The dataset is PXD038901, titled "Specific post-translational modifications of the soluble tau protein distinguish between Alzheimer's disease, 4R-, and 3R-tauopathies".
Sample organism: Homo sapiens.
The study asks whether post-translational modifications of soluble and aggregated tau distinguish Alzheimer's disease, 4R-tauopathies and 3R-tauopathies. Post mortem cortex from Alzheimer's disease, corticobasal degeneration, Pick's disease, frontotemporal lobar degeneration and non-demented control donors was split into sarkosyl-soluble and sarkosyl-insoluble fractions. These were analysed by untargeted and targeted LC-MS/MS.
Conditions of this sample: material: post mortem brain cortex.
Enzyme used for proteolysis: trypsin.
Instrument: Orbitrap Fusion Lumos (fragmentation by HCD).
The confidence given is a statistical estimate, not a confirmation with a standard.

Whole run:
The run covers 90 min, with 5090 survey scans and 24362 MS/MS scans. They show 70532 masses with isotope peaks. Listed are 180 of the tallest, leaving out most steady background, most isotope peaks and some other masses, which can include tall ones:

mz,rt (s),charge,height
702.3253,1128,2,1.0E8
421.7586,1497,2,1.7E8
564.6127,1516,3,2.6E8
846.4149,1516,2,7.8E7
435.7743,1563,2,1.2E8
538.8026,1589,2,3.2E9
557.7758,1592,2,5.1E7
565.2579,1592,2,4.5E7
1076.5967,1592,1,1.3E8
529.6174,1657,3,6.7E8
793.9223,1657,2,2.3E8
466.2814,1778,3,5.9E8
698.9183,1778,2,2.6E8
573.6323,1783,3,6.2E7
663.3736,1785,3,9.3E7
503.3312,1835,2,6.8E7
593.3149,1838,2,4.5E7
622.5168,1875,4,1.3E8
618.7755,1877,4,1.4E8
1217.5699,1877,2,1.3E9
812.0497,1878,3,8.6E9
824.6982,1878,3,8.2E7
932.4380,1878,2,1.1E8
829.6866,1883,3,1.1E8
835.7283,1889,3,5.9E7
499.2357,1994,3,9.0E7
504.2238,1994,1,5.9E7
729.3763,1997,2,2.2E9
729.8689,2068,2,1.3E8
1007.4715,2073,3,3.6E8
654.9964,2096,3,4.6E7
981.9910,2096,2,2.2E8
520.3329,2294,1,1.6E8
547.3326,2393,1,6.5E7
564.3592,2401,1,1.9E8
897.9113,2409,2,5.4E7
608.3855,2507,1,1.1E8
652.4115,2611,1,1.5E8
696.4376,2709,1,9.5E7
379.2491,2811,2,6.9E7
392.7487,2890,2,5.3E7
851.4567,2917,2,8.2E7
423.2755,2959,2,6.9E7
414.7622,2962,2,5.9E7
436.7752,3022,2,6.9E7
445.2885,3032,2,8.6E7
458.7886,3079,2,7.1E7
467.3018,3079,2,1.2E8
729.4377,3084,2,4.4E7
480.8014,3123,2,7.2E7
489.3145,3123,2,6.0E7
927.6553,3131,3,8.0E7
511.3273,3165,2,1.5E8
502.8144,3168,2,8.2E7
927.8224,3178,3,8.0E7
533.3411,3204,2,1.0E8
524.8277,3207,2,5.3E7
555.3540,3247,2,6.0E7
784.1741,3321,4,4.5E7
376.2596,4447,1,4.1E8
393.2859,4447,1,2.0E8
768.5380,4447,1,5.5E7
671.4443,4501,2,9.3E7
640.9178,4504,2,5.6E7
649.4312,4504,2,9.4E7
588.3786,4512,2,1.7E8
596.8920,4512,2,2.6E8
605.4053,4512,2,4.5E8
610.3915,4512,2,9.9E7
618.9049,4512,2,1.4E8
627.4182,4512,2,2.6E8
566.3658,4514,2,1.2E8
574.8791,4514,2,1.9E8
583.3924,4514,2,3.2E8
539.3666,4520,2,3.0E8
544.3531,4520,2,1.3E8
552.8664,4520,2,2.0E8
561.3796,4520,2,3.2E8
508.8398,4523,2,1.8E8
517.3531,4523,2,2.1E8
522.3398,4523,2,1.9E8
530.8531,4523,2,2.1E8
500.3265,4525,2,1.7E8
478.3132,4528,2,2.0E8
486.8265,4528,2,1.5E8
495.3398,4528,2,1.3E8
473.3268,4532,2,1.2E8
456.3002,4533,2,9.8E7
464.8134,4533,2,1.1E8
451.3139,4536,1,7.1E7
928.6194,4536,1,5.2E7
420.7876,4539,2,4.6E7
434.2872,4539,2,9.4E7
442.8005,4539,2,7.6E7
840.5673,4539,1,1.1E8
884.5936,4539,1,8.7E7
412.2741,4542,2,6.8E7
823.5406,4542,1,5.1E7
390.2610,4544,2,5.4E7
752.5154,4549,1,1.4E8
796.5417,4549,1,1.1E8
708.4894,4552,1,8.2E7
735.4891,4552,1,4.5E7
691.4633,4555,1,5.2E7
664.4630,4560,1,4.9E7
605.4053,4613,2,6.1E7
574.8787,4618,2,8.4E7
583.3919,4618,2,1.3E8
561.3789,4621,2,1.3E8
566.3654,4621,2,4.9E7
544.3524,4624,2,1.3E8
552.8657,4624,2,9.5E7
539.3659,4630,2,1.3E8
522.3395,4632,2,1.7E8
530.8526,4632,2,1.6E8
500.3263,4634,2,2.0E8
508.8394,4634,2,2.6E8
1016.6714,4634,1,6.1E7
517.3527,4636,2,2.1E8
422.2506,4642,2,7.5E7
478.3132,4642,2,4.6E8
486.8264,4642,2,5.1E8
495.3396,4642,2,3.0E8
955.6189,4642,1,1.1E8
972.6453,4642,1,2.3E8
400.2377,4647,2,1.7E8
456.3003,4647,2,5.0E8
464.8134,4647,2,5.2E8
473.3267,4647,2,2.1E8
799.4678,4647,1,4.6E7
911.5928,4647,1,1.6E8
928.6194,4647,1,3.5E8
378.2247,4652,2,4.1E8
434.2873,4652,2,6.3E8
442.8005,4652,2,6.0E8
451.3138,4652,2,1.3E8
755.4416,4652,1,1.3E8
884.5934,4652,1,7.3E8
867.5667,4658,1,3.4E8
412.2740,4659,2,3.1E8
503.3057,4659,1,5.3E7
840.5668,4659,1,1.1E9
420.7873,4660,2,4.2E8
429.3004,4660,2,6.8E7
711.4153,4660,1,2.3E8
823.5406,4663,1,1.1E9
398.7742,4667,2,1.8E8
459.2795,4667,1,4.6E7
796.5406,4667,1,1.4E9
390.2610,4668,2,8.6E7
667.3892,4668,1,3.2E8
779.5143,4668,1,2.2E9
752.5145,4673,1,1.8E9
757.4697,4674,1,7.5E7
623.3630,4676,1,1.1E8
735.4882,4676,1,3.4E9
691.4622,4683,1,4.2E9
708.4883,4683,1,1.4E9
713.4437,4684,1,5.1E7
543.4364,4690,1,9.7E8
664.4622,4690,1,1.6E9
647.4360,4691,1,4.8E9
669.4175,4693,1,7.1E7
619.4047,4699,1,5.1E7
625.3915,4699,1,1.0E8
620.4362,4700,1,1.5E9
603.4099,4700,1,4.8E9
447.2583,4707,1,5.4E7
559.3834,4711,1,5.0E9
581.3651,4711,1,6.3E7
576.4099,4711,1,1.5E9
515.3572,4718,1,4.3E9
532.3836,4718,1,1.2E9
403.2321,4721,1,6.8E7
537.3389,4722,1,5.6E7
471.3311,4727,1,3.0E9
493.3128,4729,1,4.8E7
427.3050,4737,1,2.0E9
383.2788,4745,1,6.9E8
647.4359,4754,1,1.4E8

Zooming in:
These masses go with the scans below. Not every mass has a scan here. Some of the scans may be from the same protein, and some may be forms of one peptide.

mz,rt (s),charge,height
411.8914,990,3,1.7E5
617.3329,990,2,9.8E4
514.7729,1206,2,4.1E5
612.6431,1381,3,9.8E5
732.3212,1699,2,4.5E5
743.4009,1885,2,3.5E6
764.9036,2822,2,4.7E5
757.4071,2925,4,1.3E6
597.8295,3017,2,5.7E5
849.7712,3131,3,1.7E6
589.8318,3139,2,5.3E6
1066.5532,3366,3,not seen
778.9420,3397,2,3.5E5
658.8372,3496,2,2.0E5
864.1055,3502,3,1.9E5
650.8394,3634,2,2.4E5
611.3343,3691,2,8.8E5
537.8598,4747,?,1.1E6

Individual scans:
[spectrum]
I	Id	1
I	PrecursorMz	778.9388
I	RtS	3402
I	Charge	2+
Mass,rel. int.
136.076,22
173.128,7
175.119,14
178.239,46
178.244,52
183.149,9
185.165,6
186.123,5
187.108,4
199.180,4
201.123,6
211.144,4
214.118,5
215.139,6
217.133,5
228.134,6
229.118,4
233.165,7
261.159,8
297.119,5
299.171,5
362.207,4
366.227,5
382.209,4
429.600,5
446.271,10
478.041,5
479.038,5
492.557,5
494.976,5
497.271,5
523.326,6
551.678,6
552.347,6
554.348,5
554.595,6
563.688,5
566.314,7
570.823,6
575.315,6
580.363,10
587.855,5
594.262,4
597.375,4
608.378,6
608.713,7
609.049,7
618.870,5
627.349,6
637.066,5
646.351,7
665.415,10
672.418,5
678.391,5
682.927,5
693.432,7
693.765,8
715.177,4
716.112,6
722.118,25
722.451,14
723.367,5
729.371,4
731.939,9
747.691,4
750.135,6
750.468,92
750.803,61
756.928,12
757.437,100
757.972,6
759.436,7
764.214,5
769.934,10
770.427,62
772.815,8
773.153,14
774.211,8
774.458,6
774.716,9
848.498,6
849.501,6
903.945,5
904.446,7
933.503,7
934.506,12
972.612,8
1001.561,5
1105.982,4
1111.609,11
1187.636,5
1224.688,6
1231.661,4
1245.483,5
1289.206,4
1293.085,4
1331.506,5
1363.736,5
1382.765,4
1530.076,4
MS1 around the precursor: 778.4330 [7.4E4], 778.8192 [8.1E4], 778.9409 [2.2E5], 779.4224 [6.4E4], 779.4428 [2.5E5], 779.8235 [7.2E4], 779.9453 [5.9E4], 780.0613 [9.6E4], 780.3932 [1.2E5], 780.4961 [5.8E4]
Proposed peptide: [Carbamyl]-GLSVREILAELTGR
Estimated confidence: 60%
From: Pyruvate dehydrogenase E1 component subunit alpha, somatic form, mitochondrial (PDHA1, P08559), if the peptide is right
Fragment annotation: y1 175.119; y4 446.271; y5 575.315; y6 646.351; y7 759.436; y9 1001.561; b2 214.118; b10 1111.609; b11 1224.688; b13 1382.765; y10-17^2+ 570.823; b4-18 382.209; a2 186.123; precursor-18^2+ 769.934; precursor-17^2+ 770.427

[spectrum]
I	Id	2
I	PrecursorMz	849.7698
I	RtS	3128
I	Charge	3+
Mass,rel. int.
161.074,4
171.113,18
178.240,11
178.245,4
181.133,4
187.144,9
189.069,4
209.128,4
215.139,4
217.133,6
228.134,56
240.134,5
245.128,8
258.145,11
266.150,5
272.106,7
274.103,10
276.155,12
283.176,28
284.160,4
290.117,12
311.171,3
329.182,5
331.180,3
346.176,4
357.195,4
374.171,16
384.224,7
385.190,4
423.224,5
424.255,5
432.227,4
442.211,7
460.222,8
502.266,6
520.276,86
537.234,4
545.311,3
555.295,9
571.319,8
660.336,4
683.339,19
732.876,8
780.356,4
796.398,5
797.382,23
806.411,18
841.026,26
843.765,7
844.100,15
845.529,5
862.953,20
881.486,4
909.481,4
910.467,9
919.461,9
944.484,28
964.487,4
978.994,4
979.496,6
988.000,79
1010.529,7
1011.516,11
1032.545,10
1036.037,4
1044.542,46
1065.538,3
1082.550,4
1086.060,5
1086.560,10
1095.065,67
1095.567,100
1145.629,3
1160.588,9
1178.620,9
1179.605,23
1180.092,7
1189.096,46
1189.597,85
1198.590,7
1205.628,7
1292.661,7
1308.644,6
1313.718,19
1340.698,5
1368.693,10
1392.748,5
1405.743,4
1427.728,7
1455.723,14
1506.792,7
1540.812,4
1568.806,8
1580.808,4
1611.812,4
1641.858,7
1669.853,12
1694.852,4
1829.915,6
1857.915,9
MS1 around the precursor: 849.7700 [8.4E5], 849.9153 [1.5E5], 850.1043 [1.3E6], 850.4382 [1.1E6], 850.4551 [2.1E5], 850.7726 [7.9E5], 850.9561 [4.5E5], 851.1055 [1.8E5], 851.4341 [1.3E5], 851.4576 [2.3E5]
Proposed peptide: GLGMTLSYLFREPATINYPFEK
Estimated confidence: 99%
From: NADH dehydrogenase [ubiquinone] iron-sulfur protein 8, mitochondrial (NDUFS8, O00217)
Fragment annotation: y2 276.155; y3 423.224; y4 520.276; y5 683.339; y6 797.382; y7 910.467; y8 1011.516; y9 1082.550; y10 1179.605; y11 1308.644; y12^2+ 732.876; y13 1611.812; y13^2+ 806.411; y14^2+ 862.953; y15^2+ 944.484; y16^2+ 988.000; y17^2+ 1044.542; y18^2+ 1095.065; y19^2+ 1160.588; y20^2+ 1189.096; b2 171.113; b3 228.134; b5 460.222; b7 660.336; b12 1368.693; y2-18 258.145; y4-18 502.266; y6-17 780.356; y16-18^2+ 978.994; y16-17^2+ 979.496; y17-17^2+ 1036.037; y18-18^2+ 1086.060; y18-17^2+ 1086.560; y20-18^2+ 1180.092; b5-18 442.211; b6-18 555.295; b10-18 1065.538; a5 432.227; a12 1340.698; precursor-18^3+ 843.765; precursor-17^3+ 844.100; int GM-28 161.074; int TL-28 187.144; int GM 189.069; int TL 215.139; int PF-28 217.133; int PF 245.128; int GMT-18 272.106; int GMT 290.117; int TIN-18 311.171; int TIN 329.182; int MTL 346.176; int PFE 374.171; int YPFE 537.234; y18^2+ isotope 1095.567; y20^2+ isotope 1189.597
Probable co-eluting peptide: SADLPAIISTWQELR/2 at m/z 850.46, with b3 274.103; y7 919.461; y8 1032.545; y9 1145.629; y11 1313.718

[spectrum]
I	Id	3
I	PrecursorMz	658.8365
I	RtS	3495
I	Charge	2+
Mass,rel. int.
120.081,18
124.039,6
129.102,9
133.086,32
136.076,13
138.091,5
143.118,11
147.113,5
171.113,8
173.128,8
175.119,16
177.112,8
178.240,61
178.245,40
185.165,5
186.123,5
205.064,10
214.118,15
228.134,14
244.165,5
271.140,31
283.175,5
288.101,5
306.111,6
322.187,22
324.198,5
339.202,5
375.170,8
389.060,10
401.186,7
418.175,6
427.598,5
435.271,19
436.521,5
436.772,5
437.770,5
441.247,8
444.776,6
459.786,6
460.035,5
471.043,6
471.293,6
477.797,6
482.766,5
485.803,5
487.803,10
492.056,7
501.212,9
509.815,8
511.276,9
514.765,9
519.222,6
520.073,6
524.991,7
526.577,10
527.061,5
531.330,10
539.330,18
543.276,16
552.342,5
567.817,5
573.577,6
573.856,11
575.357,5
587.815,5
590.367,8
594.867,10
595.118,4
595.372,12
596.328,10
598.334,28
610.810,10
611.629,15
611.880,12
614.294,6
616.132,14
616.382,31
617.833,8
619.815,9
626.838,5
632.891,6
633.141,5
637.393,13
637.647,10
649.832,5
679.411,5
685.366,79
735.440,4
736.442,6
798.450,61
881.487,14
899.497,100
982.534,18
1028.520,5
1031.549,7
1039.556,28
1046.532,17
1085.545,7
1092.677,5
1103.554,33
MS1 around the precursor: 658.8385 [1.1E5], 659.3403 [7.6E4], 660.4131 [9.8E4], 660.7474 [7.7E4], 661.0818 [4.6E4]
Proposed peptide: [Carbamyl]-GLGM[Oxidation]TLSYLFR
Estimated confidence: 85%
From: NADH dehydrogenase [ubiquinone] iron-sulfur protein 8, mitochondrial (NDUFS8, O00217)
Fragment annotation: y1 175.119; y2 322.187; y3 435.271; y4 598.334; y5 685.366; y6 798.450; y7 899.497; y8 1046.532; y9 1103.554; b2 214.118; b3 271.140; b4 418.175; b5 519.222; y7-18 881.487; y7-18^2+ 441.247; y8-64 982.534; y8-18 1028.520; y8-18^2+ 514.765; y9-64 1039.556; y9-18 1085.545; y9-18^2+ 543.276; b5-18 501.212; b6-18 614.294; a2 186.123; precursor-64^2+ 626.838; precursor-18^2+ 649.832; int LG-28 143.118; int LG 171.113; int GM[Oxidation] 205.064; int GM[Oxidation]T-18 288.101; int GM[Oxidation]T 306.111; immonium F 120.081; immonium Y 136.076

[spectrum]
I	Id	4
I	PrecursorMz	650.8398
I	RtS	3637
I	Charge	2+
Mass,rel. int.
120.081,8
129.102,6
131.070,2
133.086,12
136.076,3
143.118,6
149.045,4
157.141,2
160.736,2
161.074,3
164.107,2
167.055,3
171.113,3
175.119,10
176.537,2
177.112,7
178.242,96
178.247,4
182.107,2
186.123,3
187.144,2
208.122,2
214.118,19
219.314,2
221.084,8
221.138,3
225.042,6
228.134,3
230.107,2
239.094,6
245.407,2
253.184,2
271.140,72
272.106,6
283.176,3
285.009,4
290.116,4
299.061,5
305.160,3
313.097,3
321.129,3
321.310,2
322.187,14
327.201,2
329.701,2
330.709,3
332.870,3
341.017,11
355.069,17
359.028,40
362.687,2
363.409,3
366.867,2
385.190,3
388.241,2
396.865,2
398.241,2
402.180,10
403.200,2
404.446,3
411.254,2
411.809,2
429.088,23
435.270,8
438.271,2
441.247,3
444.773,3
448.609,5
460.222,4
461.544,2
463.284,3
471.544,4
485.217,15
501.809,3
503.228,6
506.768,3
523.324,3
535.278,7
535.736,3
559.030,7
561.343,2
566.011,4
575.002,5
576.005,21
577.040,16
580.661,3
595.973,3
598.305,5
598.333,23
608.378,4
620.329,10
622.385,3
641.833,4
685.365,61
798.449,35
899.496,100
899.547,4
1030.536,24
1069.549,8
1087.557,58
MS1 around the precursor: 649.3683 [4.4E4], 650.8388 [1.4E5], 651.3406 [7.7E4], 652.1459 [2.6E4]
Compared with scan 3, the neutral mass is about 15.99 Da lighter. The peaks in common include scan 3's b3, y1, y2, y3, y4, y5, y6 and y7. Shifted by that mass: that scan's b4 to 402.180, b5 to 503.228, y8 to 1030.536, y9 to 1087.557.
Proposed peptide: [Carbamyl]-GLGMTLSYLFR
Estimated confidence: 85%
From: NADH dehydrogenase [ubiquinone] iron-sulfur protein 8, mitochondrial (NDUFS8, O00217)
Fragment annotation: y1 175.119; y2 322.187; y3 435.270; y4 598.333; y5 685.365; y6 798.449; y7 899.496; y8 1030.536; y9 1087.557; b2 214.118; b3 271.140; b4 402.180; b5 503.228; y2-17 305.160; y7-18^2+ 441.247; y8-18^2+ 506.768; y9-18 1069.549; y9-18^2+ 535.278; b5-18 485.217; b6-18 598.305; a2 186.123; precursor-18^2+ 641.833; int LG-28 143.118; int LG 171.113; int GMT-18 272.106; int GMT 290.116; int LGMT 403.200; immonium F 120.081; immonium Y 136.076

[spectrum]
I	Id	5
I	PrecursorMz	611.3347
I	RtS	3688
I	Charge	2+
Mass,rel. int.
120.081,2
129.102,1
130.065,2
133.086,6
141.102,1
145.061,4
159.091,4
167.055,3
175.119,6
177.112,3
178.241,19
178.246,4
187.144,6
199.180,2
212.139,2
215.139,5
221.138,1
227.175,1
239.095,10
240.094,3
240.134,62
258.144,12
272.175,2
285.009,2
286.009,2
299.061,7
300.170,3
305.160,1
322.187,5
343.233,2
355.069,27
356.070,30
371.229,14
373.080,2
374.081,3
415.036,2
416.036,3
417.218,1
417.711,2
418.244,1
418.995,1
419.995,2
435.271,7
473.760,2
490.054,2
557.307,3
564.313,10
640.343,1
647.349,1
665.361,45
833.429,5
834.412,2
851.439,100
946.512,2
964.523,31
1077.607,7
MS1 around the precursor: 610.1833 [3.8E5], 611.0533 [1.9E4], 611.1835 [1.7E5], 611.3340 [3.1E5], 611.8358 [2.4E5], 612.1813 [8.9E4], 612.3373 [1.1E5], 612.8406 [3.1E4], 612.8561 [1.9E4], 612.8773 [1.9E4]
Proposed peptide: [Carbamyl]-TLLWTELFR
Estimated confidence: 90%
From: NADH dehydrogenase [ubiquinone] iron-sulfur protein 8, mitochondrial (NDUFS8, O00217)
Fragment annotation: y1 175.119; y2 322.187; y3 435.271; y4 564.313; y5 665.361; y6 851.439; y7 964.523; y8 1077.607; b1 145.061; b2 258.144; b3 371.229; b4 557.307; y2-17 305.160; y3-17 418.244; y5-18 647.349; y6-18 833.429; y6-17 834.412; y6-18^2+ 417.218; y6-17^2+ 417.711; y7-18 946.512; y7-18^2+ 473.760; b2-18 240.134; b5-18 640.343; a3 343.233; int LL-28 199.180; int LL 227.175; int LW-28 272.175; int LW 300.170; immonium F 120.081; immonium W 159.091

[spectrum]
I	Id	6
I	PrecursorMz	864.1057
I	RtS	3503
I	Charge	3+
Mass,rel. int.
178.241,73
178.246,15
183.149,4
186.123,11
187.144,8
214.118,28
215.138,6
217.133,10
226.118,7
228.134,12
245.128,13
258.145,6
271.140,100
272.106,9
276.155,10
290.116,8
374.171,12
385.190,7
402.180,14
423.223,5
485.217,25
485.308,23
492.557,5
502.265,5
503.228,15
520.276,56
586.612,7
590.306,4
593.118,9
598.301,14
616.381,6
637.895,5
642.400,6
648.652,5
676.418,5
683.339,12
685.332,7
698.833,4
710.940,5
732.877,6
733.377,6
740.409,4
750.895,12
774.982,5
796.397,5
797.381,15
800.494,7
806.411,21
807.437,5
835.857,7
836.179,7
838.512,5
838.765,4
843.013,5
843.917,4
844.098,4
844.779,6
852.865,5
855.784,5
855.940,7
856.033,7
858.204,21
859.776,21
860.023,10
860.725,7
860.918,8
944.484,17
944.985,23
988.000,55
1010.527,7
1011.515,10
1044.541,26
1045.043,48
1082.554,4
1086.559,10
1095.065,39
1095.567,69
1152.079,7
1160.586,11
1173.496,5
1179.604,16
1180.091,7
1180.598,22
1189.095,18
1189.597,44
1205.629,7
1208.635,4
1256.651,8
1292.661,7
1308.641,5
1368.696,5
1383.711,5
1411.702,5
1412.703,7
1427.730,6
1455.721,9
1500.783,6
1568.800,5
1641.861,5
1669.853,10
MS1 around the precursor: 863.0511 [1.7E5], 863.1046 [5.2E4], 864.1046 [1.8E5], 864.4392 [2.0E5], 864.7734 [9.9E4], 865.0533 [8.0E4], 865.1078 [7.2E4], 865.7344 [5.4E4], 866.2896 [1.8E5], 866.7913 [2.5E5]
Relative to scan 2, the neutral mass is about 43.01 Da heavier. The peaks in common include scan 2's y12^2+, y13^2+, y15^2+, y16^2+, y17^2+, y18^2+, y19^2+ and y20^2+. Moved by the same mass: scan 2's b2 to 214.118, b3 to 271.140, b5 to 503.228, b12 to 1411.702.
Proposed peptide: [Carbamyl]-GLGMTLSYLFREPATINYPFEK
Estimated confidence: 85%
From: NADH dehydrogenase [ubiquinone] iron-sulfur protein 8, mitochondrial (NDUFS8, O00217)
Fragment annotation: y2 276.155; y3 423.223; y4 520.276; y5 683.339; y6 797.381; y8 1011.515; y9 1082.554; y10 1179.604; y10^2+ 590.306; y11 1308.641; y12^2+ 732.877; y13^2+ 806.411; y15^2+ 944.484; y16^2+ 988.000; y17^2+ 1044.541; y18^2+ 1095.065; y19^2+ 1160.586; y20^2+ 1189.095; b2 214.118; b3 271.140; b4 402.180; b5 503.228; b12 1411.702; y2-18 258.145; y4-18 502.265; y18-17^2+ 1086.559; y19-17^2+ 1152.079; y20-18^2+ 1180.091; b5-18 485.217; b6-18 598.301; b7-18 685.332; a2 186.123; a12 1383.711; int TL-28 187.144; int TL 215.138; int PF-28 217.133; int IN 228.134; int PF 245.128; int GMT-18 272.106; int GMT 290.116; int PFE 374.171; y12^2+ isotope 733.377; y15^2+ isotope 944.985; y17^2+ isotope 1045.043; y18^2+ isotope 1095.567; y10 isotope 1180.598; y20^2+ isotope 1189.597; b12 isotope 1412.703

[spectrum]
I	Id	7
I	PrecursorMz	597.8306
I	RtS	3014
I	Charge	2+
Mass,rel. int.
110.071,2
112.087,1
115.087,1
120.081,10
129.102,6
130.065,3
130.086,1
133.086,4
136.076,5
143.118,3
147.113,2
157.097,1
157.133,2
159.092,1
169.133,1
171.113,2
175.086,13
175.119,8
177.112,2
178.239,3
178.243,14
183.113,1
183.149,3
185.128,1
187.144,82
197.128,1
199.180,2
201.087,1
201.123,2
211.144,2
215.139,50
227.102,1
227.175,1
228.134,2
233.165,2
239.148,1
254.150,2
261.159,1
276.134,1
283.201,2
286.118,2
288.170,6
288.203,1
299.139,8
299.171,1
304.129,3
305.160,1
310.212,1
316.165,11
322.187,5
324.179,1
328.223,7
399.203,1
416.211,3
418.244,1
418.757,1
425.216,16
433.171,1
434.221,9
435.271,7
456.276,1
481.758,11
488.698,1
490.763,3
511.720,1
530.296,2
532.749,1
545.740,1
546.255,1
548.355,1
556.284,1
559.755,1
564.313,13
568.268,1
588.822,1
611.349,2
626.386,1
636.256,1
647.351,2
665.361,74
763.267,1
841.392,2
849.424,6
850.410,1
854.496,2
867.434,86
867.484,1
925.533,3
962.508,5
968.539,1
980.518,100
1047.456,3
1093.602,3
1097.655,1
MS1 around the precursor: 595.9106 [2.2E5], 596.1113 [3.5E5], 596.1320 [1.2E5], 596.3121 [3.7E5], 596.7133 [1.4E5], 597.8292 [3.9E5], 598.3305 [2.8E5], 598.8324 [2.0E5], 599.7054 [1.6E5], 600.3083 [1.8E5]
Relative to scan 5, the neutral mass is about 27.01 Da lighter. Recurring here: scan 5's y1, y2, y3, y4 and y5. Shifted by that mass: scan 5's b4 to 530.296.
Proposed peptide: TLLW[Oxidation]TELFR
Estimated confidence: 90%
From: NADH dehydrogenase [ubiquinone] iron-sulfur protein 8, mitochondrial (NDUFS8, O00217)
Fragment annotation: y1 175.119; y2 322.187; y3 435.271; y4 564.313; y5 665.361; y6 867.434; y6^2+ 434.221; y7 980.518; y7^2+ 490.763; y8 1093.602; b2 215.139; b3 328.223; b4 530.296; y2-17 305.160; y3-17 418.244; y5-18 647.351; y5-18^2+ 324.179; y6-18 849.424; y6-17 850.410; y6-18^2+ 425.216; y7-18 962.508; y7-18^2+ 481.758; b2-18 197.128; b3-18 310.212; a2 187.144; precursor-18^2+ 588.822; int LL-28 199.180; int LL 227.175; int LF-28 233.165; int LF 261.159; int W[Oxidation]T-28 276.134; int W[Oxidation]T-18 286.118; int LW[Oxidation]-28 288.170; int W[Oxidation]T 304.129; int LW[Oxidation] 316.165; int W[Oxidation]TE 433.171; int LW[Oxidation]TE 546.255; immonium R-17 112.087; immonium F 120.081; immonium W 159.092

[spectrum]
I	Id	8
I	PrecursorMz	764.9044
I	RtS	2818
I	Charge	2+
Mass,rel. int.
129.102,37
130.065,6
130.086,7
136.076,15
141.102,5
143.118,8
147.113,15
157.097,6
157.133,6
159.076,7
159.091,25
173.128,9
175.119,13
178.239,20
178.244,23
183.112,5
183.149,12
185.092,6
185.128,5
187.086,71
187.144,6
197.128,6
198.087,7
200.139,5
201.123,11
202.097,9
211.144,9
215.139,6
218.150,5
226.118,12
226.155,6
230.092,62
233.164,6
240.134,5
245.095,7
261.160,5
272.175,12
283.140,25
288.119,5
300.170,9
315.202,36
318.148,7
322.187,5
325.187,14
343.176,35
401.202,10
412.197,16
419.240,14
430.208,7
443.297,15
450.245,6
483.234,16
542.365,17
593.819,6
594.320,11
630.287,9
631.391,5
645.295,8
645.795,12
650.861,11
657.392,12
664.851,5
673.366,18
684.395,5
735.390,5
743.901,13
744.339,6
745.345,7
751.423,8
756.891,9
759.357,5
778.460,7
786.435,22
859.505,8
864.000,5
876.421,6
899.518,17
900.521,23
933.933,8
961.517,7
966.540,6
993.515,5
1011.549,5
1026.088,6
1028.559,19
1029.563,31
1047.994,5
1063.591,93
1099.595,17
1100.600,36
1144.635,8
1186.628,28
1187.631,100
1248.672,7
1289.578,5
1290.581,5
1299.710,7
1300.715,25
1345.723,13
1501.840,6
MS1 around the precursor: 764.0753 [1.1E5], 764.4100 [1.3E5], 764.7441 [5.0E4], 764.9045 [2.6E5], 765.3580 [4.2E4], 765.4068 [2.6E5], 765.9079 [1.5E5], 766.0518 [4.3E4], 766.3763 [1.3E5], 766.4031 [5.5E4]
Proposed peptide: [Carbamyl]-WLSAEIEDVKPAK
Estimated confidence: 90%
From: NADH dehydrogenase [ubiquinone] 1 alpha subcomplex subunit 9, mitochondrial (NDUFA9, Q16795)
Fragment annotation: y1 147.113; y2 218.150; y3 315.202; y4 443.297; y5 542.365; y6 657.392; y7 786.435; y8 899.518; y9 1028.559; y10 1099.595; y11 1186.628; y11^2+ 593.819; y12 1299.710; b1 230.092; b2 343.176; b3 430.208; b5 630.287; y1-18 129.102; y1-17 130.086; y2-18 200.139; y2-17 201.123; b3-18 412.197; b4-18 483.234; a1 202.097; int SAE 288.119; int LSAE 401.202; immonium W 159.091

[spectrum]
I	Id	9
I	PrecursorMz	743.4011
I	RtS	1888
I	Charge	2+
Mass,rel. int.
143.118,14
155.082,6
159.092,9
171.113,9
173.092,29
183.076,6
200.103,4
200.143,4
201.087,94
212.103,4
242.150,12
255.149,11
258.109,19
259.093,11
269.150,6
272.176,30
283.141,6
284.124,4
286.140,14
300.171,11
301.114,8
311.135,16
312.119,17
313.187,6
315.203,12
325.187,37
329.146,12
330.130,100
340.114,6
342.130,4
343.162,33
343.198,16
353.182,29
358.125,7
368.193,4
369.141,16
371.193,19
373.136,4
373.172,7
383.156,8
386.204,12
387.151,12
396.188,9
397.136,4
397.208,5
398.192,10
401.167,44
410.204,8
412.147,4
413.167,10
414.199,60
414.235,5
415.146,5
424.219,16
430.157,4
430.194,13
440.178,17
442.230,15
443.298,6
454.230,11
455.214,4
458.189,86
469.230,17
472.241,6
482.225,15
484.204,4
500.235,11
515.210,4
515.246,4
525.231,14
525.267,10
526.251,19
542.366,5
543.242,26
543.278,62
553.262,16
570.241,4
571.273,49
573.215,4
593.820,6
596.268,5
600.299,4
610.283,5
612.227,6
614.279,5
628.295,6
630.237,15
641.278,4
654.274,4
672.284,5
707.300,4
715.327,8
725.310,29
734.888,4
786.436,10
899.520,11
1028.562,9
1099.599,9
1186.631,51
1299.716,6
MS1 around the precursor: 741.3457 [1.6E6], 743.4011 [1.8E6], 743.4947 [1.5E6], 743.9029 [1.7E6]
Compared with scan 8, this peptide measures about 43.01 Da lighter. Shared peaks include scan 8's y5, y7, y8, y9, y10, y11, y11^2+ and y12. Shifted by that mass: that scan's b2 to 300.171.
Proposed peptide: WLSAEIEDVKPAK
Estimated confidence: 90%
From: NADH dehydrogenase [ubiquinone] 1 alpha subcomplex subunit 9, mitochondrial (NDUFA9, Q16795)
Fragment annotation: y3 315.203; y4 443.298; y5 542.366; y7 786.436; y8 899.520; y9 1028.562; y10 1099.599; y11 1186.631; y11^2+ 593.820; y12 1299.716; b2 300.171; a2 272.176; precursor-17^2+ 734.888; immonium W 159.092

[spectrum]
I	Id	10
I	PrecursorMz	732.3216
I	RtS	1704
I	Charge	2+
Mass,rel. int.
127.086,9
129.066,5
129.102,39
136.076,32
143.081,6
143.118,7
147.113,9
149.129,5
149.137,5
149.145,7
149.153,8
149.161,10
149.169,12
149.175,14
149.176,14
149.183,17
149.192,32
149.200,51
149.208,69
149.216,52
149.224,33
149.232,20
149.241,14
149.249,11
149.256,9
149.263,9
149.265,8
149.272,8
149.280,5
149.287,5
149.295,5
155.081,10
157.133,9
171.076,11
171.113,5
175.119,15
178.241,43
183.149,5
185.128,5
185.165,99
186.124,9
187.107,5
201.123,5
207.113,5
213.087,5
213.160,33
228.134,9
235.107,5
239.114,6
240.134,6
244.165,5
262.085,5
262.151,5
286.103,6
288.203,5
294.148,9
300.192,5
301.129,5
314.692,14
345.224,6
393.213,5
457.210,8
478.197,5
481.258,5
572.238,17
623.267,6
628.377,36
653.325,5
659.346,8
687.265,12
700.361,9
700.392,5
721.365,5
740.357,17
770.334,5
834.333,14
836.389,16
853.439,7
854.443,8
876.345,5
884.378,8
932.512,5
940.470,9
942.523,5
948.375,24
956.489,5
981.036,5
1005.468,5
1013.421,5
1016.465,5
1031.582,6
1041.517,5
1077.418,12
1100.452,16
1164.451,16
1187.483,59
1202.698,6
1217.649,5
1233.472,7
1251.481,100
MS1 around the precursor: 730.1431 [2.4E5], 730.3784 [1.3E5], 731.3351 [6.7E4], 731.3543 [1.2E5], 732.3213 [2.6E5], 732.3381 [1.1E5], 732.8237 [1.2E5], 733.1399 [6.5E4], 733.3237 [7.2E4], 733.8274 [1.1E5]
Proposed peptide: LVSSENFDDYM[Oxidation]K
Estimated confidence: 99%
From: Myelin P2 protein (PMP2, P02689) (or a close relative)
Fragment annotation: y1 147.113; y2 294.148; y3 457.210; y4 572.238; y5 687.265; y6 834.333; y7 948.375; y8 1077.418; y9 1164.451; y10 1251.481; b2 213.160; b3 300.192; y1-18 129.102; y3-64 393.213; y5-64 623.267; y6-64 770.334; y7-64 884.378; y8-64 1013.421; y9-64 1100.452; y10-64 1187.483; y10-18 1233.472; a2 185.165; immonium Y 136.076

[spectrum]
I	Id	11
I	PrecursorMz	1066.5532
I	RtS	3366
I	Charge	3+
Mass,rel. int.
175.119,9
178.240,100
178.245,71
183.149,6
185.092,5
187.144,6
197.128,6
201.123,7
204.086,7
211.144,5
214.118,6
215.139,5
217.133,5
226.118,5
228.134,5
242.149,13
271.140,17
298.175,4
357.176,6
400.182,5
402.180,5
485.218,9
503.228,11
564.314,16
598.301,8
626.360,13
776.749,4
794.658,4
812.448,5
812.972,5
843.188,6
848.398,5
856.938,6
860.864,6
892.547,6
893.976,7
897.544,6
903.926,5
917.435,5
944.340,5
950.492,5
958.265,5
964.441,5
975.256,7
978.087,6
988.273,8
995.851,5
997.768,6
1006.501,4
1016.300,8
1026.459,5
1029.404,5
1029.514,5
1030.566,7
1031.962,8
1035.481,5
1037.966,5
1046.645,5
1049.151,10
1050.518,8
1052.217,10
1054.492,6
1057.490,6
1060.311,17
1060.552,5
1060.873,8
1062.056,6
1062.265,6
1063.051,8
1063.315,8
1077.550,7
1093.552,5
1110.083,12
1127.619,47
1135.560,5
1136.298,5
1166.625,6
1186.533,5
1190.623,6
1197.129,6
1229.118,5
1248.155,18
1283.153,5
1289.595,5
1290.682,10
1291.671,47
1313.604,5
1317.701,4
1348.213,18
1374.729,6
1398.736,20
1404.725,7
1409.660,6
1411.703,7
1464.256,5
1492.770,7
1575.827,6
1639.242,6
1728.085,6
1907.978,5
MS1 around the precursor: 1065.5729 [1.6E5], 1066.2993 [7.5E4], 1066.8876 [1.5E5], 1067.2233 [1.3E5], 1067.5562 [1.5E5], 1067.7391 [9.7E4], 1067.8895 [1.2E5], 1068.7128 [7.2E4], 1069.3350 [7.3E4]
Against scan 6, this peptide measures about 607.34 Da heavier. Recurring here: scan 6's b2, b3, b4, b5 and b12. Moved by the same mass, divided by the ion's charge: that scan's y3 to 1030.566 (y9 here), y4 to 1127.619 (y10 here), y5 to 1290.682 (y11 here), y6 to 1404.725 (y12 here), y10^2+ to 893.976 (y16^2+ here).
Proposed peptide: [Carbamyl]-GLGMTLSYLFREPATINYPFEKGPLSPR
Estimated confidence: 80%
From: NADH dehydrogenase [ubiquinone] iron-sulfur protein 8, mitochondrial (NDUFS8, O00217), if the peptide is right
Fragment annotation: y1 175.119; y6 626.360; y9 1030.566; y10 1127.619; y10^2+ 564.314; y11 1290.682; y12 1404.725; y16^2+ 893.976; y19^2+ 1110.083; y20^2+ 1166.625; y21^2+ 1248.155; y22^2+ 1291.671; y23^2+ 1348.213; y24^2+ 1398.736; y25^2+ 1464.256; y26^2+ 1492.770; b2 214.118; b3 271.140; b4 402.180; b5 503.228; b12 1411.703; b17 1907.978; y4-17^2+ 228.134; y22-17^2+ 1283.153; b5-18 485.218; b6-18 598.301; b8-18 848.398; precursor-18^3+ 1060.552; precursor-17^3+ 1060.873; int PLS 298.175

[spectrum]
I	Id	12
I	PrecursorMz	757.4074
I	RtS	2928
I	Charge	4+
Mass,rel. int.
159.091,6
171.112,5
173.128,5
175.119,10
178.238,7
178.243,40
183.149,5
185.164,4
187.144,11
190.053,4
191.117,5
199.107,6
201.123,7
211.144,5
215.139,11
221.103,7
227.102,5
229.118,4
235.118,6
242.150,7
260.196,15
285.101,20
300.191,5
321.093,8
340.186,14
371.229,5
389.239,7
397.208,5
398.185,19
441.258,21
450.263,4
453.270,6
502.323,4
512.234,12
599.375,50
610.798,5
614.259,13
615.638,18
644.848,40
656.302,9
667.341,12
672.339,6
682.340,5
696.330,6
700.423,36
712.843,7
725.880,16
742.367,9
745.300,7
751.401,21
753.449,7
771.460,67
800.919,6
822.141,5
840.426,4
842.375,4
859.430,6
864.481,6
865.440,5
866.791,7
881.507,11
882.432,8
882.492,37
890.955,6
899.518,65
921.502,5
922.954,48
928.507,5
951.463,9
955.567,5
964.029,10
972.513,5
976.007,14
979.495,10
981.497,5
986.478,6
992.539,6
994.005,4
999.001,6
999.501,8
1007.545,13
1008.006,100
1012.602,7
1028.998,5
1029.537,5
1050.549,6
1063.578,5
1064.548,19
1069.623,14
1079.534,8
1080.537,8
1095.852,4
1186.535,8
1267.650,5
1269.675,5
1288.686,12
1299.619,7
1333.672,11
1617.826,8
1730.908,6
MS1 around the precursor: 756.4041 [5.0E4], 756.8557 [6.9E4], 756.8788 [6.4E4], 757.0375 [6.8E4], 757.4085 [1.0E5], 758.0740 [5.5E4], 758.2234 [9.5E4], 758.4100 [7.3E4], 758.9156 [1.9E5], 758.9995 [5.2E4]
Proposed peptide: M[Oxidation]HITDMKLPHLPGLEDLGIQATPLELK
Estimated confidence: 99%
From: NADH dehydrogenase [ubiquinone] 1 alpha subcomplex subunit 9, mitochondrial (NDUFA9, Q16795)
Fragment annotation: y2 260.196; y3 389.239; y4 502.323; y5 599.375; y5^2+ 300.191; y6 700.423; y7 771.460; y8 899.518; y8^2+ 450.263; y9 1012.602; y10 1069.623; b2 285.101; b3 398.185; b5 614.259; b6 745.300; b8 986.478; b10^2+ 610.798; b11 1333.672; b11^2+ 667.341; b14^2+ 800.919; b15^2+ 865.440; b16^2+ 922.954; b16^3+ 615.638; b17^2+ 979.495; b18^2+ 1008.006; b18^3+ 672.339; b19^2+ 1064.548; y3-18 371.229; y7-18 753.449; y8-18 881.507; y8-17 882.492; y8-18^2+ 441.258; y18-17^2+ 964.029; b2-64 221.103; b11-64 1269.675; b18-18^2+ 999.001; b18-17^2+ 999.501; int GL 171.112; int LP-28 183.149; int IT-28 187.144; int TP 199.107; int DL-28 201.123; int LP 211.144; int IT 215.139; int DL 229.118; int PH 235.118; int IQ 242.150; int PLE 340.186; int PGLE 397.208; int PLEL 453.270; int PGLED 512.234

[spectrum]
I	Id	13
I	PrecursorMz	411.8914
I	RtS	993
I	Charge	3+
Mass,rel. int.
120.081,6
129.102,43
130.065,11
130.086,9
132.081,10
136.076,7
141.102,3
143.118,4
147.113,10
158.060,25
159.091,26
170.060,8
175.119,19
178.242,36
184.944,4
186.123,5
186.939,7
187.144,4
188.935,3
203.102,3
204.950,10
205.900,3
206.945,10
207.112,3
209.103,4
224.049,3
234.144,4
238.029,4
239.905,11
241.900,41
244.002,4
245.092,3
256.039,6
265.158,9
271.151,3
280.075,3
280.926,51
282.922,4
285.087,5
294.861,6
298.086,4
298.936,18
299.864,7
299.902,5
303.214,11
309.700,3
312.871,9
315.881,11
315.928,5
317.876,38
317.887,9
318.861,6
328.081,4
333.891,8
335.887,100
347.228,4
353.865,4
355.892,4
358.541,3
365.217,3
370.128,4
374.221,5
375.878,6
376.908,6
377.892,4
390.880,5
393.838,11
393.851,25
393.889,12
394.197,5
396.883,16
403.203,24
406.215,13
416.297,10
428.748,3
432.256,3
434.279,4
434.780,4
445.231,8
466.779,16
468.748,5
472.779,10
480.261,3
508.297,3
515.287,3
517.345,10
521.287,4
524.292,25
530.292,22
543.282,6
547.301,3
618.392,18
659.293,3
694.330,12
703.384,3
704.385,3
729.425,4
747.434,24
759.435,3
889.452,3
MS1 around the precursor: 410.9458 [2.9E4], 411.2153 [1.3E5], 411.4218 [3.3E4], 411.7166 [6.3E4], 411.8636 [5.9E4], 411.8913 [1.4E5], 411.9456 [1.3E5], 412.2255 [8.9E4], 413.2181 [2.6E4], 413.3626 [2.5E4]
Proposed peptide: WDGKETTIKR
Estimated confidence: 99%
From: Myelin P2 protein (PMP2, P02689)
Fragment annotation: y1 175.119; y2 303.214; y3 416.297; y4 517.345; y5 618.392; y5^2+ 309.700; y6 747.434; y6^2+ 374.221; y8^2+ 466.779; y9^2+ 524.292; y6-18 729.425; y6-18^2+ 365.217; y9-18^2+ 515.287; precursor-17^3+ 406.215; immonium W 159.091

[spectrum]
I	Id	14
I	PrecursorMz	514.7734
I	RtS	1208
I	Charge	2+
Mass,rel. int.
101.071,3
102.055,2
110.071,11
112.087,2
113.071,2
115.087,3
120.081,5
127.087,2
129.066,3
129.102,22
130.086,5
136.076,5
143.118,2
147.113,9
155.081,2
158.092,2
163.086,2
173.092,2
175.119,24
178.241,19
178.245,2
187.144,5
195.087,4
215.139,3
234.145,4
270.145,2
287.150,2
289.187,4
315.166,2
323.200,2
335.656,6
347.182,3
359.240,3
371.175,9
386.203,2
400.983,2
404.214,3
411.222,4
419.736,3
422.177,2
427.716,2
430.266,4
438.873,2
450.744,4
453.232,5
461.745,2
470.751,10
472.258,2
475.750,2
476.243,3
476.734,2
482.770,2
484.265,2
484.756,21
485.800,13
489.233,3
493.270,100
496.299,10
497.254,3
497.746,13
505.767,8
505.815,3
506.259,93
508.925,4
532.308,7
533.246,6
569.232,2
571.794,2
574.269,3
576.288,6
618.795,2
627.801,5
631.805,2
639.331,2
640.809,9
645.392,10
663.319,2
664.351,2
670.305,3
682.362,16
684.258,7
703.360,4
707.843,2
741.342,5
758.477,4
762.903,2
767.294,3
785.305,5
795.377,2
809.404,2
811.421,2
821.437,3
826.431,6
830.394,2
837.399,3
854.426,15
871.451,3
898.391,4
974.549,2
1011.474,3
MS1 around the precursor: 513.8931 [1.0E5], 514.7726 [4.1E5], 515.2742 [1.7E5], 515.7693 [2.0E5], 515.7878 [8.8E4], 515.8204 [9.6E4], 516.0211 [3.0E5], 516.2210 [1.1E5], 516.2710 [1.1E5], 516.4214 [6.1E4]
Proposed peptide: [Carbamyl]-FRGEHALR
Estimated confidence: 75%
From: NADH dehydrogenase [ubiquinone] iron-sulfur protein 8, mitochondrial (NDUFS8, O00217), if the peptide is right
Fragment annotation: y1 175.119; y3 359.240; y4 496.299; y6 682.362; y7^2+ 419.736; b2 347.182; b4 533.246; b5 670.305; b5^2+ 335.656; b6 741.342; b6^2+ 371.175; b7 854.426; b7^2+ 427.716; y1-17 158.092; y6-18 664.351; y7-17 821.437; y7-17^2+ 411.222; b7-17 837.399; a1 163.086; a7 826.431; precursor-18^2+ 505.767; precursor-17^2+ 506.259; immonium E 102.055; immonium H 110.071; immonium R-17 112.087; immonium F 120.081

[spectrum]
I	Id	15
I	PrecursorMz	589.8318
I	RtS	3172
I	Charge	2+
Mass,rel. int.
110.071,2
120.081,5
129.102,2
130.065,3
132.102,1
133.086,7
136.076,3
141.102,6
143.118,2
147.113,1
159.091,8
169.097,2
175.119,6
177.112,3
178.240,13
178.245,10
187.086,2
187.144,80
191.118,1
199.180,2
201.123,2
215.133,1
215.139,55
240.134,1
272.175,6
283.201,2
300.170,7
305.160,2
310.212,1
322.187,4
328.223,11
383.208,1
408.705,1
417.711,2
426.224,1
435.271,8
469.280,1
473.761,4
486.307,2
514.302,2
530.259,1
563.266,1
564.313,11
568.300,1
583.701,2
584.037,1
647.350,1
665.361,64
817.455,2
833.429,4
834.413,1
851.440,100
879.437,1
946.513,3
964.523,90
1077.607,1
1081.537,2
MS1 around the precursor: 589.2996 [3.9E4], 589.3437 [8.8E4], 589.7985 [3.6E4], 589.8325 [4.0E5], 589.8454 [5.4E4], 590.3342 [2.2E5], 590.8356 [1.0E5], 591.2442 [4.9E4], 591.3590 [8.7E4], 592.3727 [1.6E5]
Relative to scan 7, the neutral mass is about 16.00 Da lighter. The peaks in common include scan 7's b2, b3, y1, y2, y3, y4 and y5. Shifted by that mass, divided by the ion's charge: that scan's b4 to 514.302, y6 to 851.440, y6^2+ to 426.224, y7 to 964.523, y8 to 1077.607.
Proposed peptide: TLLWTELFR
Estimated confidence: 99%
From: NADH dehydrogenase [ubiquinone] iron-sulfur protein 8, mitochondrial (NDUFS8, O00217)
Fragment annotation: y1 175.119; y2 322.187; y3 435.271; y4 564.313; y5 665.361; y6 851.440; y6^2+ 426.224; y7 964.523; y8 1077.607; b2 215.139; b3 328.223; b4 514.302; y2-17 305.160; y5-18 647.350; y6-18 833.429; y6-17 834.413; y6-17^2+ 417.711; y7-18 946.513; y7-18^2+ 473.761; b3-18 310.212; a2 187.144; a4 486.307; int LW-28 272.175; int LW 300.170; int LWTE 530.259; immonium F 120.081; immonium W 159.091

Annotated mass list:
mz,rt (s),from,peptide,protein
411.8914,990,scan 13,WDGKETTIKR,PMP2
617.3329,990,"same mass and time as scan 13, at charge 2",WDGKETTIKR,PMP2
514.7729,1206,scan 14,[Carbamyl]-FRGEHALR (uncertain),"NDUFS8, if the peptide is right"
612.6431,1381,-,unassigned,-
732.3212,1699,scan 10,LVSSENFDDYM[Oxidation]K,PMP2 (or a close relative)
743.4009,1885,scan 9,WLSAEIEDVKPAK,NDUFA9
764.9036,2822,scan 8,[Carbamyl]-WLSAEIEDVKPAK,NDUFA9
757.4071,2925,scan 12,M[Oxidation]HITDMKLPHLPGLEDLGIQATPLELK,NDUFA9
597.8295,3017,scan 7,TLLW[Oxidation]TELFR,NDUFS8
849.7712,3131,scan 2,GLGMTLSYLFREPATINYPFEK,NDUFS8
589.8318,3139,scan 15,TLLWTELFR,NDUFS8
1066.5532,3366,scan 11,[Carbamyl]-GLGMTLSYLFREPATINYPFEKGPLSPR (uncertain),"NDUFS8, if the peptide is right"
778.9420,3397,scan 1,[Carbamyl]-GLSVREILAELTGR (uncertain),"PDHA1, if the peptide is right"
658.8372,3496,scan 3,[Carbamyl]-GLGM[Oxidation]TLSYLFR,NDUFS8
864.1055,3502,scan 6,[Carbamyl]-GLGMTLSYLFREPATINYPFEK,NDUFS8
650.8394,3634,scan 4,[Carbamyl]-GLGMTLSYLFR,NDUFS8
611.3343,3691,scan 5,[Carbamyl]-TLLWTELFR,NDUFS8
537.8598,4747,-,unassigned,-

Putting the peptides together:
- Scans 2, 3, 4, 5, 6, 7 and 15: 3 peptides of NADH dehydrogenase [ubiquinone] iron-sulfur protein 8, mitochondrial (NDUFS8, O00217). These scans cover residues 58-88 of its 210 residues. Scans 11 and 14 may belong here too.
- Scans 8, 9 and 12: 2 peptides of NADH dehydrogenase [ubiquinone] 1 alpha subcomplex subunit 9, mitochondrial (NDUFA9, Q16795). These scans cover residues 322-348 and 361-373 of its 377 residues.
- Scans 10 and 13: 2 peptides of Myelin P2 protein (PMP2, P02689). These scans cover residues 11-22 and 98-107 of its 132 residues. 1 of the peptides could also come from a close relative.